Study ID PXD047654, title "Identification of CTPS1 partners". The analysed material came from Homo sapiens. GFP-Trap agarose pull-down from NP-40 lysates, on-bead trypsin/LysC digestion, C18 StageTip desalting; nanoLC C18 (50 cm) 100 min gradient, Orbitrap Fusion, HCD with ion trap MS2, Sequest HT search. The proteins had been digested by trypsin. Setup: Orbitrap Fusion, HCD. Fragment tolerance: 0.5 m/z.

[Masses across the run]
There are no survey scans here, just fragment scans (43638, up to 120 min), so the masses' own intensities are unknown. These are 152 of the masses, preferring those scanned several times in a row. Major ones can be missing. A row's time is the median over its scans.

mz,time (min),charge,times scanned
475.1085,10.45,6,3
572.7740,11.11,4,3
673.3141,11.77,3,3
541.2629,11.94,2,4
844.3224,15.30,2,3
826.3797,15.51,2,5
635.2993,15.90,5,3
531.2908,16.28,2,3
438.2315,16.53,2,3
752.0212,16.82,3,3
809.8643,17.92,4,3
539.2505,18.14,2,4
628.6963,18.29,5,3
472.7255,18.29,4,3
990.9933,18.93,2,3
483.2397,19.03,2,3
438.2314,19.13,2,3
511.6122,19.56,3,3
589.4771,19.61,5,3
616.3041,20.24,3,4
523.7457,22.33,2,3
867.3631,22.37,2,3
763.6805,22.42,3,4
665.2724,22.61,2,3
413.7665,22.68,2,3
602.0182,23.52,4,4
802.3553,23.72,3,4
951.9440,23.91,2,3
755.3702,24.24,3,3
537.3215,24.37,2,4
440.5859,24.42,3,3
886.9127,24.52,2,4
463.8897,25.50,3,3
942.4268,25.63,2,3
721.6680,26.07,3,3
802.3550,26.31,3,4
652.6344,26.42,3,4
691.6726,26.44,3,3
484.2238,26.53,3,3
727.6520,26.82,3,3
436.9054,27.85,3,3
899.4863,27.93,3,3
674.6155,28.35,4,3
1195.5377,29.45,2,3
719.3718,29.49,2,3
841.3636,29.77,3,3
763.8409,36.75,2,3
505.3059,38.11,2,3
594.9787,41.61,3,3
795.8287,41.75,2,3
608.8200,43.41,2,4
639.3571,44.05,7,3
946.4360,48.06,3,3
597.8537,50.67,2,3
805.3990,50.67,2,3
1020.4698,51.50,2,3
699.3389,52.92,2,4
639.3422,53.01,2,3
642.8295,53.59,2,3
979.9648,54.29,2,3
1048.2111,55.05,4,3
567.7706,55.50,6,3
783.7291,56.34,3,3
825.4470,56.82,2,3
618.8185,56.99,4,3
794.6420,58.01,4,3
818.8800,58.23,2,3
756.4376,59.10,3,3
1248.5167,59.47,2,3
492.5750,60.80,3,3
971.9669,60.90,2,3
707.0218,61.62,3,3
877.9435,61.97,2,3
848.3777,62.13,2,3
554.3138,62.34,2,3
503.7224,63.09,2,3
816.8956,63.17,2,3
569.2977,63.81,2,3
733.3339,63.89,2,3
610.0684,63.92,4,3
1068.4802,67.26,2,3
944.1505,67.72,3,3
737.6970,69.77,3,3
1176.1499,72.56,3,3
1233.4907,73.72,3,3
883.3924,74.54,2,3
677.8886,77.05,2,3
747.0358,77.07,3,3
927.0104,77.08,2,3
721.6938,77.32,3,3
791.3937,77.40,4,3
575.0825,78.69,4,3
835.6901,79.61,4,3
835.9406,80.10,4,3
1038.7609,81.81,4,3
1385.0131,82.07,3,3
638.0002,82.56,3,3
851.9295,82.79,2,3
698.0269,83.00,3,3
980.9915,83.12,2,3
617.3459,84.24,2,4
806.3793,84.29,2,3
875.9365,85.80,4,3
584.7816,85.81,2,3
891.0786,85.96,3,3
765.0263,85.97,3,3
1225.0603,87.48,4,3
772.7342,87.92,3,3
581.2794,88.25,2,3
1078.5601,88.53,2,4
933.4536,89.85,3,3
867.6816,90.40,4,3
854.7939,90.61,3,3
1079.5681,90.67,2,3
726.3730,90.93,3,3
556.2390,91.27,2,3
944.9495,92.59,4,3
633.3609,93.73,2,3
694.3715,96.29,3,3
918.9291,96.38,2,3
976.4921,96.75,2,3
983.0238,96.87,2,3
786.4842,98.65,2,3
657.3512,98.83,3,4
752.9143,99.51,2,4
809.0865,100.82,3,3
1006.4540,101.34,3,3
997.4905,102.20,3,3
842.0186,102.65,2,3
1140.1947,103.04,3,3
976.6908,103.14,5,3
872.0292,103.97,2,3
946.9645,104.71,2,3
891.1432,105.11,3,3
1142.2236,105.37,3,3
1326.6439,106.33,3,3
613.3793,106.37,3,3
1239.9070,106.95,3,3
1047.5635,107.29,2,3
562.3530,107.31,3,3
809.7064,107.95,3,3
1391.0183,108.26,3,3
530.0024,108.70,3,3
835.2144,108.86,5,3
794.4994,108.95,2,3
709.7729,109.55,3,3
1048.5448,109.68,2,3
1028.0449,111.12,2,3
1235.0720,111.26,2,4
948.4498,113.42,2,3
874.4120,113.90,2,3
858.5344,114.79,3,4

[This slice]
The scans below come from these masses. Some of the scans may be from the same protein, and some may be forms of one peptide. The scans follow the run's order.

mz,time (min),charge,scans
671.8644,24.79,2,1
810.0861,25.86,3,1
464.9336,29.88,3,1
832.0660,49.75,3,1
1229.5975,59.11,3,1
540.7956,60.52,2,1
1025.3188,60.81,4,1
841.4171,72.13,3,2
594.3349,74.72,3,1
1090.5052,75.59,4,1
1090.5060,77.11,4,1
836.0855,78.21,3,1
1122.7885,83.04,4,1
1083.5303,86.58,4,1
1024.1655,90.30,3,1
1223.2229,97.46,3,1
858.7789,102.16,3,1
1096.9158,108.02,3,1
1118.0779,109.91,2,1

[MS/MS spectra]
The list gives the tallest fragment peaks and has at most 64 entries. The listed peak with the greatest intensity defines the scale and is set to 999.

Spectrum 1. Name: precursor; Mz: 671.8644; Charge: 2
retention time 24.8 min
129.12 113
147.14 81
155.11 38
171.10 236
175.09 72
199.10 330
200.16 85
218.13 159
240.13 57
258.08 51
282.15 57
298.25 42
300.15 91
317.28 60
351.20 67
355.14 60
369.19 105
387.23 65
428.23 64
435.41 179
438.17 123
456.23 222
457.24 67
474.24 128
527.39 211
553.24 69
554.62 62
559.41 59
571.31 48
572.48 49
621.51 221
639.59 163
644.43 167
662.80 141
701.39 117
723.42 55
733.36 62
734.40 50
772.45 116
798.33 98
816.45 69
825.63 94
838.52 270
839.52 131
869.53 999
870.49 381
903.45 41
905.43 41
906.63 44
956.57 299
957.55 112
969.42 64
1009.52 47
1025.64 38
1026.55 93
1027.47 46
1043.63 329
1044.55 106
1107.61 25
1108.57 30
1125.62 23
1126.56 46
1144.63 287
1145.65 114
Suggested sequence: TPTSSPASSPLVAK, high
Fragment assignments: y1-H2O 129.12; y1 147.14; a2 171.10; b2 199.10; y2 218.13; b3-H2O 282.15; b3 300.15; y3 317.28; y7 2+ 351.20; b4-H2O 369.19; b4 387.23; y9 2+ 435.41; b5-H2O 456.23; b5 474.24; y5 527.39; b6-H2O 553.24; b6 571.31; y13 2+ 621.51; prec-H2O 2+ 662.80; y7 701.39; y8 772.45; b9-H2O 798.33; b9 816.45; y9 869.53; y9 isotope 870.49; y10 956.57; y10 isotope 957.55; b11-NH3 1009.52; y11-H2O 1025.64; b11 1026.55; b11 isotope 1027.47; y11 1043.63; y11 isotope 1044.55; b12-H2O 1107.61; b12-NH3 1108.57; b12 1125.62; y12-H2O 1126.56; y12 1144.63; y12 isotope 1145.65

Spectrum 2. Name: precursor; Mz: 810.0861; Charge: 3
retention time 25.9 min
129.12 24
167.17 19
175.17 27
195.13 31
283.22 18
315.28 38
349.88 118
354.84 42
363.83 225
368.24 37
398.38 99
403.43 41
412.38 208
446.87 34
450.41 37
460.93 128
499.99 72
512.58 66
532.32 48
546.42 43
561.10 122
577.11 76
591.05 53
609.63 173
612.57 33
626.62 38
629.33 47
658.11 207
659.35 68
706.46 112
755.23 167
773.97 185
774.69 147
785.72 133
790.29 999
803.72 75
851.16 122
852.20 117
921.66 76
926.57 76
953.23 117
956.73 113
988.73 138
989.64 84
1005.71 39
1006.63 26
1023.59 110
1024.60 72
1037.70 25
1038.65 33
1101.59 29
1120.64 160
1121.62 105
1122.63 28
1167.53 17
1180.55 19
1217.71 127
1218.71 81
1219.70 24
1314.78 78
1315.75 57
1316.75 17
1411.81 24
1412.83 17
Suggested sequence: QQQM(ox)PPPPPPPPPPPPAGGTGGKGK, high
Fragment assignments: y4 2+ 195.13; b6 2+ 363.83; b7 2+ 412.38; b8 2+ 460.93; y12 2+ 512.58; b4 532.32; y13 2+ 561.10; y14 2+ 609.63; b5 629.33; y15 2+ 658.11; y16 2+ 706.46; y17 2+ 755.23; y18 2+ 803.72; y11 926.57; y12 1023.59; y12 isotope 1024.60; y13 1120.64; y13 isotope 1121.62; y14 1217.71; y14 isotope 1218.71; y15 1314.78; y15 isotope 1315.75; y16 1411.81; y16 isotope 1412.83

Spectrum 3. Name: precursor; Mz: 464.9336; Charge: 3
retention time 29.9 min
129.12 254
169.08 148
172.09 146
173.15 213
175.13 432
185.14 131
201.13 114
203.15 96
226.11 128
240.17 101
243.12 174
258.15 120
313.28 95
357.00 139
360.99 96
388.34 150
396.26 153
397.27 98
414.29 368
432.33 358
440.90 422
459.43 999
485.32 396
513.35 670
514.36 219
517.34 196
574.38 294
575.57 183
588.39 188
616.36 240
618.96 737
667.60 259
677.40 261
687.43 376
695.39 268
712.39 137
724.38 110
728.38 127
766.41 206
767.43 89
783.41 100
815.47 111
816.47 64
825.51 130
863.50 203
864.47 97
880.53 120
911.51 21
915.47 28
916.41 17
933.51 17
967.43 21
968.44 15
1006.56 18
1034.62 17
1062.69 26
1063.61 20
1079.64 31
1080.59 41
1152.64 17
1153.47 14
Suggested sequence: RAVSVPASFFRR, high
Fragment assignments: a1 129.12; y1 175.13; y2-H2O or y4 2+ 313.28; y5 2+ 357.00; b4-H2O 396.26; b4 414.29; y7 2+ 440.90; a5 485.32; b5 513.35; b5 isotope 514.36; y10-H2O 2+ 574.38; y11 2+ 618.96; y5-NH3 695.39; y5 712.39; y6-NH3 766.41; y6-NH3 isotope 767.43; y6 783.41; y7-NH3 863.50; y7-NH3 isotope 864.47; y7 880.53; b9 915.47; b9 isotope 916.41; b10 1062.69; b10 isotope 1063.61

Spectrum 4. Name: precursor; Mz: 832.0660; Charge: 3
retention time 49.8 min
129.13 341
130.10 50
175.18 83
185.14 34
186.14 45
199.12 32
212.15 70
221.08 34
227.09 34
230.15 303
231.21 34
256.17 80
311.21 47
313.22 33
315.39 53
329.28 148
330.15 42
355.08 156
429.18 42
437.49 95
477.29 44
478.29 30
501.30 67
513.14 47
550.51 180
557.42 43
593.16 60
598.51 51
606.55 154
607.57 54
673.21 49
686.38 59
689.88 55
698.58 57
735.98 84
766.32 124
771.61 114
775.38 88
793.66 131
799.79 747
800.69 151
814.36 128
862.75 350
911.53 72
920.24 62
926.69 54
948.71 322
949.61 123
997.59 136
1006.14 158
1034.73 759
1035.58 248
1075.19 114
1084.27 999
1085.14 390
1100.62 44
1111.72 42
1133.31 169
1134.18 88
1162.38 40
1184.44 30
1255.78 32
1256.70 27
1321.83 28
Suggested sequence: TKVGDGDLS(ph)AEEIPENEVSLRR, fairly high
Fragment assignments: y1 175.18; b2-H2O 212.15; b2 230.15; b3-H2O 311.21; y2-H2O 313.22; b3 329.28; y7 2+ 437.49; b9 2+ 477.29; b5 501.30; y9 2+ 550.51; b12-H3PO4 2+ 593.16; b7 673.21; y12 2+ 735.98; y13 2+ 771.61; prec-H3PO4 3+ 799.79; y15-H3PO4 2+ 862.75; y15 2+ 911.53; y16-H3PO4 2+ 920.24; y17-H3PO4 2+ 948.71; y17 2+ 997.59; y18-H3PO4 2+ 1006.14; y19-H3PO4 2+ 1034.73; b21-H3PO4 2+ 1111.72; y20 2+ 1133.31; b12-H3PO4 1184.44

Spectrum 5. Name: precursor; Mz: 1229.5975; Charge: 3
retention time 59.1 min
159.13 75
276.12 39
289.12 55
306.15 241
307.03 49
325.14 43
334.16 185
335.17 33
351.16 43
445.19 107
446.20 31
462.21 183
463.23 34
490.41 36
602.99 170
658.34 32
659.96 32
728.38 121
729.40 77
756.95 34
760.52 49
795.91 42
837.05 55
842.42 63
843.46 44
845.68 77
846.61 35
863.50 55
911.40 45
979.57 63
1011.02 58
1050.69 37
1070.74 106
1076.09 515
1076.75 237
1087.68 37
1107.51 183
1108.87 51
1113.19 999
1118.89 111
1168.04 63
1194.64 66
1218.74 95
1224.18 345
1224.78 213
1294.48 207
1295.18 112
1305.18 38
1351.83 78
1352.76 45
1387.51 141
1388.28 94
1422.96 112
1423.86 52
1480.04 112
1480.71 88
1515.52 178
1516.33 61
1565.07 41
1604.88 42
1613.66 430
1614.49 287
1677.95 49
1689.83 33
Suggested sequence: WFQPVANAADAEAVRGAQDVAGGSNPGAHNPSANLAR, high
Fragment assignments: a2 306.15; b2 334.16; b3-NH3 445.19; b3-NH3 isotope 446.20; b3 462.21; b3 isotope 463.23; y9 2+ 490.41; y12 2+ 602.99; b5 658.34; y13 2+ 659.96; y7 728.38; y16 2+ 760.52; y17 2+ 795.91; y18 2+ 845.68; y9 979.57; y10 1050.69; y34 3+ 1076.09; y11 1107.51; b22 2+ 1113.19; y35 3+ 1118.89; y27 2+ 1294.48; y28 2+ 1351.83; y29 2+ 1387.51; y30 2+ 1422.96; y31 2+ or b30 2+ 1480.04; y32 2+ 1515.52; y33 2+ 1565.07; y34 2+ 1613.66; y18 1689.83

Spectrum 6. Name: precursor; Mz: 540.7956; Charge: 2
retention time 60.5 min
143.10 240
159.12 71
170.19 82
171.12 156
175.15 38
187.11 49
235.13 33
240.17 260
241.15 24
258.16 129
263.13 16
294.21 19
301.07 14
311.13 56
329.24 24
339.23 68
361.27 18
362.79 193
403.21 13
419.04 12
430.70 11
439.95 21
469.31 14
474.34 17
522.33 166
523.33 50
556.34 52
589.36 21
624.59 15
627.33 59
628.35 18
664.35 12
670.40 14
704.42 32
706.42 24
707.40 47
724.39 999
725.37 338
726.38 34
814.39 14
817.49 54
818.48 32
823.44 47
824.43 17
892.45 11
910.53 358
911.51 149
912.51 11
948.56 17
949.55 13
Suggested sequence: AVSVPASFFR, high
Fragment assignments: a2 143.10; b2 171.12; y1 175.15; b3-H2O 240.17; b3 258.16; a4 329.24; b4-H2O 339.23; y6 2+ 362.79; y3 469.31; y4 556.34; y5 627.33; y5 isotope 628.35; y6-H2O 706.42; y6-NH3 707.40; y6 724.39; y6 isotope 725.37; y7 823.44; y7 isotope 824.43; y8 910.53; y8 isotope 911.51

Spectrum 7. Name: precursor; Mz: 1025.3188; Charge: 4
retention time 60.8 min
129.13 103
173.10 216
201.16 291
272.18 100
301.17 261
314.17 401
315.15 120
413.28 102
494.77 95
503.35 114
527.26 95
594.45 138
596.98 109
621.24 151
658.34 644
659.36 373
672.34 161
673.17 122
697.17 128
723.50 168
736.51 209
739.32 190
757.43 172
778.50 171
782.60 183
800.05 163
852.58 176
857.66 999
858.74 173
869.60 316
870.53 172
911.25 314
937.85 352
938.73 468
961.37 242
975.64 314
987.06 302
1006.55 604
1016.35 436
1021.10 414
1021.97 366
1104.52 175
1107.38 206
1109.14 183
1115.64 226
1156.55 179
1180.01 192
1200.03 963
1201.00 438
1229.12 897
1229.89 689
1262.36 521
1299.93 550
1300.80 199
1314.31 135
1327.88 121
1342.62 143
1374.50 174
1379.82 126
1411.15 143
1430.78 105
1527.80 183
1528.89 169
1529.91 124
Suggested sequence: SILVSPTGPSRVAFDPEQKPLHGVLKTPTSSPASSPLVAK as its M+2 isotope, fairly high
Fragment assignments: y1-H2O 129.13; a2 173.10; b2 201.16; b3 314.17; b4 413.28; y5 527.26; y22 3+ 739.32; b9 852.58; y9 869.60; y9 isotope 870.53; y35 3+ 1200.03; y36 3+ 1229.12; y14 or y26 2+ 1342.62; b15 1527.80; b15 isotope 1528.89

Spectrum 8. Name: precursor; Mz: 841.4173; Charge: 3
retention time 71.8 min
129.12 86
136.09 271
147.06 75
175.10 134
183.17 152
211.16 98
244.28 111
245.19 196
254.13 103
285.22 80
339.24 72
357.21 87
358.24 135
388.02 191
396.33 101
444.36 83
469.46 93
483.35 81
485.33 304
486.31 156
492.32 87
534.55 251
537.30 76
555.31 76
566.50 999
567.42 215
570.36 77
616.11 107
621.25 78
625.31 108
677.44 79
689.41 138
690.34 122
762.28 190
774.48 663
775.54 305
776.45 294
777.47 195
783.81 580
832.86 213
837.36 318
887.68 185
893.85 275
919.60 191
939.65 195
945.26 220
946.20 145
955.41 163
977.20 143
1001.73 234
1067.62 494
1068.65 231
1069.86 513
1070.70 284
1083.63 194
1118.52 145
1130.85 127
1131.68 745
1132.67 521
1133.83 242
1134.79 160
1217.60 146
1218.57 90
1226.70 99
Suggested sequence: SSPLGQNDNSEYVPM(ox)LPGKFLGR, high
Fragment assignments: immonium Y 136.09; a2 147.06; y1 or b2 175.10; b3-H2O 254.13; y6 2+ 339.24; a4 357.21; y7 2+ 388.02; y8 2+ 444.36; y4 492.32; y14 3+ 537.30; y10 2+ 566.50; b6 570.36; y11 2+ 616.11; y6 677.44; y13 2+ 762.28; y7 774.48; y7 isotope 775.54; y21 3+ 783.81; y8 887.68; y17 2+ 977.20; y19 2+ 1069.86; y10 1131.68; y10 isotope 1132.67

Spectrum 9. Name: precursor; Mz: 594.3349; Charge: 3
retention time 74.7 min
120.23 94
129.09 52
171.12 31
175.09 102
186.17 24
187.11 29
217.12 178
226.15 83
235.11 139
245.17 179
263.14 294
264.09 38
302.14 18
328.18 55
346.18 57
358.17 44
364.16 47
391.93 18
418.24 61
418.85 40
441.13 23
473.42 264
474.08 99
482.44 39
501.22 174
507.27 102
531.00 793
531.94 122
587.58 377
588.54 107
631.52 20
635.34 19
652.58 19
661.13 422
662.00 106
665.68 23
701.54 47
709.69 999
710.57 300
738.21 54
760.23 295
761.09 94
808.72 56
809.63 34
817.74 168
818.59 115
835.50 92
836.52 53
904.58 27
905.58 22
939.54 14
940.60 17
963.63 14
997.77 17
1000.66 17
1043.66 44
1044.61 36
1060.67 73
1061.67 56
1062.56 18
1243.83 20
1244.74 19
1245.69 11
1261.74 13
Suggested sequence: FDTPFLPKPLFFRR, high
Fragment assignments: immonium F 120.23; y1 175.09; a2 235.11; b2-H2O 245.17; b2 263.14; b3-H2O 346.18; b3 364.16; y6 2+ 418.24; y10 3+ 441.13; y11 3+ or y7-H2O 2+ 473.42; b8 2+ or y7-NH3 2+ 474.08; y7 2+ 482.44; y12 3+ 507.27; y8 2+ 531.00; y9 2+ 587.58; y10 2+ 661.13; y11 2+ 709.69; y12 2+ 760.23; y13 2+ 817.74; y6 835.50; y6 isotope 836.52; y7 963.63; y8 1060.67; y8 isotope 1061.67

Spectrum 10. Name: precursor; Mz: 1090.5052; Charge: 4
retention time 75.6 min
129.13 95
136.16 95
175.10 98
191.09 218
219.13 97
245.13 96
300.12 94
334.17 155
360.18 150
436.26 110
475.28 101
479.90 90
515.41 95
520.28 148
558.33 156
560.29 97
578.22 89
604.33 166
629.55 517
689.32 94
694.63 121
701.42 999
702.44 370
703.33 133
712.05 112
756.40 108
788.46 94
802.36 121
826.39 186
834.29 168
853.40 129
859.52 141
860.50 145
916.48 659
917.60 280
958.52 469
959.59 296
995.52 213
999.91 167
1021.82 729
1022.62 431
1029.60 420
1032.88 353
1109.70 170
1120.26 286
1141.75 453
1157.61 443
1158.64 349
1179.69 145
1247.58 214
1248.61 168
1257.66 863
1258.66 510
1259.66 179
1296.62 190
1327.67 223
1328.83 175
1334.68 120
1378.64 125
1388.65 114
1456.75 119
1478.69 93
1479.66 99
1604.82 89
Suggested sequence: AFDEDEDDPYVPM(ox)RPGVATPLVSSSDYMPMAPQNVSASKK as its M+1 isotope, low; AFDEDEDDPYVPMRPGVATPLVSSSDYM(ox)PMAPQNVSASKK as its M+1 isotope, low; AFDEDEDDPYVPMRP(ox)GVATPLVSSSDYMPMAPQNVSASKK as its M+1 isotope, very low
Positional isomers that this scan does not fully resolve.
Fragment assignments under the best match: y1-H2O 129.13; immonium Y 136.16; a2 191.09; b2 219.13; b3 334.17; y9 2+ 479.90; y10 2+ 515.41; y5 520.28; b5-H2O 560.29; b5 578.22; y12 2+ 629.55; b6-H2O 689.32; y9 958.52; y9 isotope 959.59; y29 3+ 1021.82; y10 1029.60; b21-H2O 2+ 1157.61; y33 3+ 1179.69; y12 1257.66; y12 isotope 1258.66; b11 1296.62; y13 1388.65

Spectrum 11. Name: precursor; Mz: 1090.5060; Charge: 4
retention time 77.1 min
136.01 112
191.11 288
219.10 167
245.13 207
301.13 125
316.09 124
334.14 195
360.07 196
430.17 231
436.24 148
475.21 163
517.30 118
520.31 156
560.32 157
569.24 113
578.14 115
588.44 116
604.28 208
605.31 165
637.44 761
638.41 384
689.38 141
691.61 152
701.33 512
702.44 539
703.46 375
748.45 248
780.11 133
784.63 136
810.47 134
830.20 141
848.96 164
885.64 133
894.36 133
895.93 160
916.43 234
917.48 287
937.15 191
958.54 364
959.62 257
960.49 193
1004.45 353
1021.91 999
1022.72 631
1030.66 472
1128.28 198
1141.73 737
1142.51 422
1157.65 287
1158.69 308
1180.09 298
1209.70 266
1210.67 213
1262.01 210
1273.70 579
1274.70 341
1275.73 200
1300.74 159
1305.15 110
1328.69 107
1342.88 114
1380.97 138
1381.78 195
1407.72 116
Suggested sequence: AFDEDEDDPYVPMRPGVATPLVSSSDYMPM(ox)APQNVSASKK as its M+1 isotope, fairly high
Fragment assignments: immonium Y 136.01; a2 191.11; b2 219.10; b3-H2O 316.09; b3 334.14; y5 520.31; b5-H2O 560.32; b5 578.14; y12 2+ 637.44; b6-H2O 689.38; y14 2+ 784.63; y16 2+ 885.64; b8 937.15; y9 958.54; y9 isotope 959.62; y29 3+ or y19 2+ 1021.91; y32 3+ 1141.73; b21 2+ 1158.69; y12 1273.70; y12 isotope 1274.70; y38 3+ 1380.97

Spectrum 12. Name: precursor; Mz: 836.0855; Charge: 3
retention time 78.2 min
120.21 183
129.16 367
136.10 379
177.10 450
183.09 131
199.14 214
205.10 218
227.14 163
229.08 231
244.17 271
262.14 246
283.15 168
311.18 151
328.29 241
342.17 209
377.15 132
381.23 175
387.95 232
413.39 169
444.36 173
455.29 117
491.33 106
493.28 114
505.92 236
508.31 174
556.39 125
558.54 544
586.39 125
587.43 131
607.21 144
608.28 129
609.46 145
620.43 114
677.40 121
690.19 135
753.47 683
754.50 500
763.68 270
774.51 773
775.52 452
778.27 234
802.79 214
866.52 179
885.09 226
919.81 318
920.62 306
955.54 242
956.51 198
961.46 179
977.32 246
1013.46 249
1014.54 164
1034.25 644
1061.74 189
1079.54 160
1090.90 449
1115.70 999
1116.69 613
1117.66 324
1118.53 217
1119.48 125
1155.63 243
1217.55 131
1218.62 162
Against scan 8, the neutral mass is about 16.00 Da lighter. Shared peaks include that scan's y6, y7, y7 2+ and y8 2+. Moved by the same mass, divided by the ion's charge: that scan's y10 to 1115.70, y10 2+ to 558.54, y19 2+ to 1061.74, y21 3+ to 778.27.
Suggested sequence: SSPLGQNDNSEYVPMLPGKFLGR, fairly high
Fragment assignments: immonium F 120.21; immonium Y 136.10; a3 244.17; y3-NH3 328.29; y7 2+ 387.95; y8 2+ 444.36; b11-H2O 2+ 556.39; y10 2+ 558.54; y5 620.43; y6 677.40; y7 774.51; y7 isotope 775.52; y21 3+ 778.27; y19 2+ 1061.74; y10 1115.70; y10 isotope 1116.69

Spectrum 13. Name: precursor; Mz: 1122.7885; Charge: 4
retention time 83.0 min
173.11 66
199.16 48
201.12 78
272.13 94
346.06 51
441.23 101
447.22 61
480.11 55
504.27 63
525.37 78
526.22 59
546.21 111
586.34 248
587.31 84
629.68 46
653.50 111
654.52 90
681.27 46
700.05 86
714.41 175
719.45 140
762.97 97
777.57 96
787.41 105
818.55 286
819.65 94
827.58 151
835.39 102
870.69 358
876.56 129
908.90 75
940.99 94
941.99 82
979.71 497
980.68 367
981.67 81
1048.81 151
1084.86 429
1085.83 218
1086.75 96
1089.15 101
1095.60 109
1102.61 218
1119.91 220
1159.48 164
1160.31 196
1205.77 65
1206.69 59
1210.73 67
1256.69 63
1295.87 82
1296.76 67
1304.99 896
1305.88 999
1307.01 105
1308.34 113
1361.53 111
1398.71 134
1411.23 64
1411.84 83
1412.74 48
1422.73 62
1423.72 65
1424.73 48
Suggested sequence: SLFGDDEKETGEESEIIPTLEPLPPHEVPGHQSVFMN(deam)EPR, low; SLFGDDEKETGEESEIIPTLEPLPPHEVPGHQSVFMNEPR as its M+1 isotope, very low
The extra dalton could be deamidation or an isotope peak.
Fragment assignments under the best match: a2 173.11; b2 201.12; y2 272.13; b13 2+ 719.45; b14 2+ 762.97; b15 2+ 827.58; y23 3+ 870.69; y19 2+ 1084.86; y23 2+ 1304.99; b12 1308.34; y24 2+ 1361.53

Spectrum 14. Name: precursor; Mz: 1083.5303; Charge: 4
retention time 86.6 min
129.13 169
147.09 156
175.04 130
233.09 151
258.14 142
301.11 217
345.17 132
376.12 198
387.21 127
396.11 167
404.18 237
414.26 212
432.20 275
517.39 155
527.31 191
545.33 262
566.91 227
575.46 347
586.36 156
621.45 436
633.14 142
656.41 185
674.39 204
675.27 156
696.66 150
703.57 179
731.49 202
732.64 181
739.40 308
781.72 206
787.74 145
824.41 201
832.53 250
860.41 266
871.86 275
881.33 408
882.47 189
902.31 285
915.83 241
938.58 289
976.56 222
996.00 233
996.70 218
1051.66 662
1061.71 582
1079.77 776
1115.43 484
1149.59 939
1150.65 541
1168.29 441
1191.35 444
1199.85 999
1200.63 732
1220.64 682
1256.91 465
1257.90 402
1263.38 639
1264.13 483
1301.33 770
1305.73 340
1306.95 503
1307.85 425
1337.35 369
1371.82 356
Suggested sequence: SSSGLLEWESKSDALETLGFLNHYQM(ox)KNPNGPYPYTLK, high
Fragment assignments: y1-H2O 129.13; y1 147.09; b2 175.04; b4-H2O 301.11; a5 404.18; b5-H2O 414.26; b5 432.20; a6 517.39; b6 545.33; y10 2+ 575.46; y5 621.45; b7-H2O 656.41; b7 674.39; y12 2+ 696.66; b14 2+ 739.40; b8 860.41; y7 881.33; y7 isotope 882.47; y8 938.58; b19 2+ 996.00; b28 3+ 1061.71; y10 1149.59; y10 isotope 1150.65; y20 2+ 1199.85; y11 or y32 3+ 1263.38; y22 2+ 1306.95

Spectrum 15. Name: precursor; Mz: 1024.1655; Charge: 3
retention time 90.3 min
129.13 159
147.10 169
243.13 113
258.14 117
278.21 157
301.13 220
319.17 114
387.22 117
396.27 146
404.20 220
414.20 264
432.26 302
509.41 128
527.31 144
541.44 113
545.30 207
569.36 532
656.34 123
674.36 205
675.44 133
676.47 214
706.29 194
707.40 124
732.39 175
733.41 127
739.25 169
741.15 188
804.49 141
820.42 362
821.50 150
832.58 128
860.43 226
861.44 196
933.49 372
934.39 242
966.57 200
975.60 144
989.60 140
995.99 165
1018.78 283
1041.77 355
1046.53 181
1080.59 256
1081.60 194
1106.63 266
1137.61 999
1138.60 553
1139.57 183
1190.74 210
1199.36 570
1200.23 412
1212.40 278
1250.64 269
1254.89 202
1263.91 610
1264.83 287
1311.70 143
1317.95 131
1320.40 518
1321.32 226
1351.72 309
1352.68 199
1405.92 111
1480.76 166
Compared with scan 14, the neutral mass is about 1260.62 Da lighter. Shared peaks include that scan's b5, b6, b7, b14 2+ and b19 2+. Moved by the same mass, divided by the ion's charge: scan 14's y22 2+ to 676.47 (y11 2+ here).
Suggested sequence: SSSGLLEWESKSDALETLGFLNHYQMK, high
Fragment assignments: y1-H2O 129.13; y1 or a2 147.10; y2 278.21; b4-H2O 301.13; b4 319.17; b5-H2O 414.20; b5 432.26; b6-H2O 527.31; b6 545.30; y4 569.36; b7-H2O 656.34; b7 674.36; y11 2+ 676.47; y5 706.29; b14 2+ 739.25; y12 2+ 741.15; y6 820.42; y6 isotope 821.50; b8 or b16 2+ 860.43; y7 933.49; y7 isotope 934.39; b26 3+ 975.60; b19 2+ 995.99; y18 2+ 1041.77; y8 1080.59; y8 isotope 1081.60; y9 1137.61; y9 isotope 1138.60; y20 2+ 1199.36; y10 1250.64; y21 2+ 1263.91; y22 2+ 1320.40; y11 1351.72; y11 isotope 1352.68; y12 1480.76

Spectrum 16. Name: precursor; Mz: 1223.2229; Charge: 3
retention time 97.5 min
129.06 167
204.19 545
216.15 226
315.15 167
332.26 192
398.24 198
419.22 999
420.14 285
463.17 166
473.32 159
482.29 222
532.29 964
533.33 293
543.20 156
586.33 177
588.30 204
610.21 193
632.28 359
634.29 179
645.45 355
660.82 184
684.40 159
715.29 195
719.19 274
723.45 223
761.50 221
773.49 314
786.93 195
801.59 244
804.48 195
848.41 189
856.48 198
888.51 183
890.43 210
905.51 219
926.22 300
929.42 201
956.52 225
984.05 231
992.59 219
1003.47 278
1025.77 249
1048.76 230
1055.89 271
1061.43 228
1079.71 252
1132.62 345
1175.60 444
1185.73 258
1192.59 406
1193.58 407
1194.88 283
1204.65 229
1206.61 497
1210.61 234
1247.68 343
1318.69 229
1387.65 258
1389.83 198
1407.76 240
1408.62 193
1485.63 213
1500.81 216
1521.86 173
Suggested sequence: KFQDLSEGSSISQLSFAEDIS(ph)ADEDDQILSQGK, fairly high; KFQDLSEGSSISQLS(ph)FAEDISADEDDQILSQGK, very low
Positional isomers that this scan does not fully resolve.
Fragment assignments under the best match: y1-H2O 129.06; y2 204.19; y3-NH3 315.15; y3 332.26; y4 419.22; y4 isotope 420.14; y5 532.29; y5 isotope 533.33; b5 632.28; y6 645.45; y7 773.49; b15 2+ 804.48; b7 848.41; y8 888.51; b8 905.51; b9 992.59; y9 1003.47; y19-H3PO4 2+ 1025.77; b10-H2O 1061.43; b10 1079.71; y10 1132.62; b21 2+ 1175.60; b11 1192.59; y21 2+ 1194.88; y11 1247.68; y12 1318.69; y13-H3PO4 1387.65; b13-H2O 1389.83; b13 1407.76; b13 isotope 1408.62; y13 1485.63; y14-H3PO4 1500.81

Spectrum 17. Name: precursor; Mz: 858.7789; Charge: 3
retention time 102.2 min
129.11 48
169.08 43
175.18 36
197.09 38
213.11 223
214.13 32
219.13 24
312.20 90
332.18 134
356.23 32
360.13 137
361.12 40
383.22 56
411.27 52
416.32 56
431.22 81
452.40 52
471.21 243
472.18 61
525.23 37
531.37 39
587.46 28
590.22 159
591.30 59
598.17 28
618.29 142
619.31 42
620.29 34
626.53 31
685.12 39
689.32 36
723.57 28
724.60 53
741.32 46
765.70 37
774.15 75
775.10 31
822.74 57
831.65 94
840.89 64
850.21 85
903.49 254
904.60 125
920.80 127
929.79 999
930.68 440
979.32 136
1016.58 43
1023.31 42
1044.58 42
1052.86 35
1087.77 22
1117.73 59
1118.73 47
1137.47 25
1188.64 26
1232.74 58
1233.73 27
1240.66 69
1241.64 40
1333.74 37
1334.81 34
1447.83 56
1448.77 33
Suggested sequence: (pyro)-QFPDFVPVDVNTDTIPFKDKIR, high
Fragment assignments: y1 175.18; b3 356.23; y3 416.32; y7 2+ 452.40; b4 471.21; b4 isotope 472.18; y4 531.37; a5 590.22; b5 618.29; b5 isotope 619.31; a6 689.32; y12 2+ 724.60; y13 2+ 774.15; y14 2+ 831.65; y7 903.49; y7 isotope 904.60; y16-H2O 2+ 920.80; y16 2+ 929.79; y17 2+ 979.32; y8 1016.58; y9 1117.73; y9 isotope 1118.73; y10 1232.74; y10 isotope 1233.73; b11 1241.64; y11 1333.74; y11 isotope 1334.81; y12 1447.83; y12 isotope 1448.77

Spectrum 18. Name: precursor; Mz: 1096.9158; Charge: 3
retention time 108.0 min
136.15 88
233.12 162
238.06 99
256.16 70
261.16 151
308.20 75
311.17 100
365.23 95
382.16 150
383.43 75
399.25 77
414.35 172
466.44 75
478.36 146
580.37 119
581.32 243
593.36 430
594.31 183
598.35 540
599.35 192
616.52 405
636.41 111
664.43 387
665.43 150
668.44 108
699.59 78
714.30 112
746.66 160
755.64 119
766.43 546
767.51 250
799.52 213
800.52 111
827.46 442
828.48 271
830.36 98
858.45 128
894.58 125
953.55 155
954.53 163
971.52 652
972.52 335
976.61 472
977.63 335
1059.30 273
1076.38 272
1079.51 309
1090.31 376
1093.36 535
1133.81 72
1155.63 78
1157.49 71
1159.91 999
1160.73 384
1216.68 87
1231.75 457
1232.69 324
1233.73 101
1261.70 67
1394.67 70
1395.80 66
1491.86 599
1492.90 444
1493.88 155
Suggested sequence: QQAAQAPYIPPLGLDAYPYPSAPLPAPSPGLK, fairly high
Fragment assignments: immonium Y 136.15; b3-NH3 311.17; b4-NH3 382.16; b4 399.25; y4 414.35; y6-H2O or b6-H2O 580.37; b6-NH3 or y6-NH3 581.32; y6 or b6 598.35; y13 2+ 616.52; b13 2+ 668.44; y15 2+ 746.66; y8 766.43; y8 isotope 767.51; a8 830.36; b8 858.45; b9-H2O 953.55; b9-NH3 954.53; b9 971.52; b9 isotope 972.52; y10 976.61; b22 2+ 1157.49; y23 2+ 1159.91; y13 1231.75; y13 isotope 1232.69; b12-NH3 1261.70; y15 1491.86; y15 isotope 1492.90

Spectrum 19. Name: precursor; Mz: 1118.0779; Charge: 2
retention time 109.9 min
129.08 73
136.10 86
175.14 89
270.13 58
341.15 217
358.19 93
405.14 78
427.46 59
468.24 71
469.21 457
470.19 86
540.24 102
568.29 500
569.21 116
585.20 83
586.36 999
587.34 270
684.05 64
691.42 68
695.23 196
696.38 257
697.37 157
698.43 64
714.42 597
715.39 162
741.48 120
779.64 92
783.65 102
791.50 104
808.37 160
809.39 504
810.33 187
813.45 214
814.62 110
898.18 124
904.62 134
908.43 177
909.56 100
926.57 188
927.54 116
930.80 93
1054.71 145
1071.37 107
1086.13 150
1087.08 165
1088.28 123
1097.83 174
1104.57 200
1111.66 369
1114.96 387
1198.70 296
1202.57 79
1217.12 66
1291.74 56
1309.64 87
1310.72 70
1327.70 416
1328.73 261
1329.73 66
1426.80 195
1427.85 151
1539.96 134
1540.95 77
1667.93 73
Suggested sequence: KLPQ(deam)FCAHLCNAVIGYLSTR, low
Fragment assignments: immonium Y 136.10; y1 175.14; b4 468.24; y6 696.38; y7-H2O 791.50; y7 809.39; y7 isotope 810.33; y8 or b8-H2O 908.43; b8 926.57; b8 isotope 927.54; y12-H2O 1291.74; y12 or b12-H2O 1309.64; b12 1327.70; b12 isotope 1328.73; b13 1426.80; b13 isotope 1427.85; b14 1539.96; b14 isotope 1540.95

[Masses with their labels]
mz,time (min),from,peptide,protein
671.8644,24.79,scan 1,TPTSSPASSPLVAK,RRP1B
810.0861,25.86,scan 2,QQQM(ox)PPPPPPPPPPPPAGGTGGKGK,IRS4
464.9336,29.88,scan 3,RAVSVPASFFRR,IRS4
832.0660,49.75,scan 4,TKVGDGDLS(ph)AEEIPENEVSLRR,RRP1B
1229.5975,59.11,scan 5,WFQPVANAADAEAVRGAQDVAGGSNPGAHNPSANLAR,IRS4
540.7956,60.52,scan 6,AVSVPASFFR,IRS4
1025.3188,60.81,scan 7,SILVSPTGPSRVAFDPEQKPLHGVLKTPTSSPASSPLVAK as its M+2 isotope,RRP1B
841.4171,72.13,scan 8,SSPLGQNDNSEYVPM(ox)LPGKFLGR,IRS4
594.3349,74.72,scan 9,FDTPFLPKPLFFRR,RRP1B
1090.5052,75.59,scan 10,AFDEDEDDPYVPM(ox)RPGVATPLVSSSDYMPMAPQNVSASKK as its M+1 isotope (site uncertain),IRS4
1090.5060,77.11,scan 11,AFDEDEDDPYVPMRPGVATPLVSSSDYMPM(ox)APQNVSASKK as its M+1 isotope,IRS4
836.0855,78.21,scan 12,SSPLGQNDNSEYVPMLPGKFLGR,IRS4
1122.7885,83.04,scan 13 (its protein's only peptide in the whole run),SLFGDDEKETGEESEIIPTLEPLPPHEVPGHQSVFMN(deam)EPR (uncertain),"CPSF2, if the peptide is right (rests on one peptide)"
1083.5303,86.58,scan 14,SSSGLLEWESKSDALETLGFLNHYQM(ox)KNPNGPYPYTLK,HNRNPL
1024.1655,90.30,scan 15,SSSGLLEWESKSDALETLGFLNHYQMK,HNRNPL
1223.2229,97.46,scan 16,KFQDLSEGSSISQLSFAEDIS(ph)ADEDDQILSQGK (site uncertain),RRP1B
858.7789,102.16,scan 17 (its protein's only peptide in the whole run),(pyro)-QFPDFVPVDVNTDTIPFKDKIR,DDX55 (rests on one peptide)
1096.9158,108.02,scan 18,QQAAQAPYIPPLGLDAYPYPSAPLPAPSPGLK,C15orf39
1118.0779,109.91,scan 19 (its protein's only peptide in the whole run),KLPQ(deam)FCAHLCNAVIGYLSTR (only a guess),"NOP9, if the peptide is right (rests on one peptide)"

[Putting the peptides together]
- Scans 1, 4, 7, 9 and 16: 5 peptides of Ribosomal RNA processing protein 1 homolog B (RRP1B, Q14684). These scans cover residues 237-258, 330-362, 645-658 and 702-741 of its 758 residues.
- Scans 2, 3, 5, 6, 8, 10, 11 and 12: 6 peptides of Insulin receptor substrate 4 (IRS4, O14654). These scans cover residues 424-435, 624-648, 691-730, 817-839 and 1162-1198 of its 1257 residues.
- Scans 14 and 15: 2 peptides of Heterogeneous nuclear ribonucleoprotein L (HNRNPL, P14866). These scans cover residues 542-579 of its 589 residues.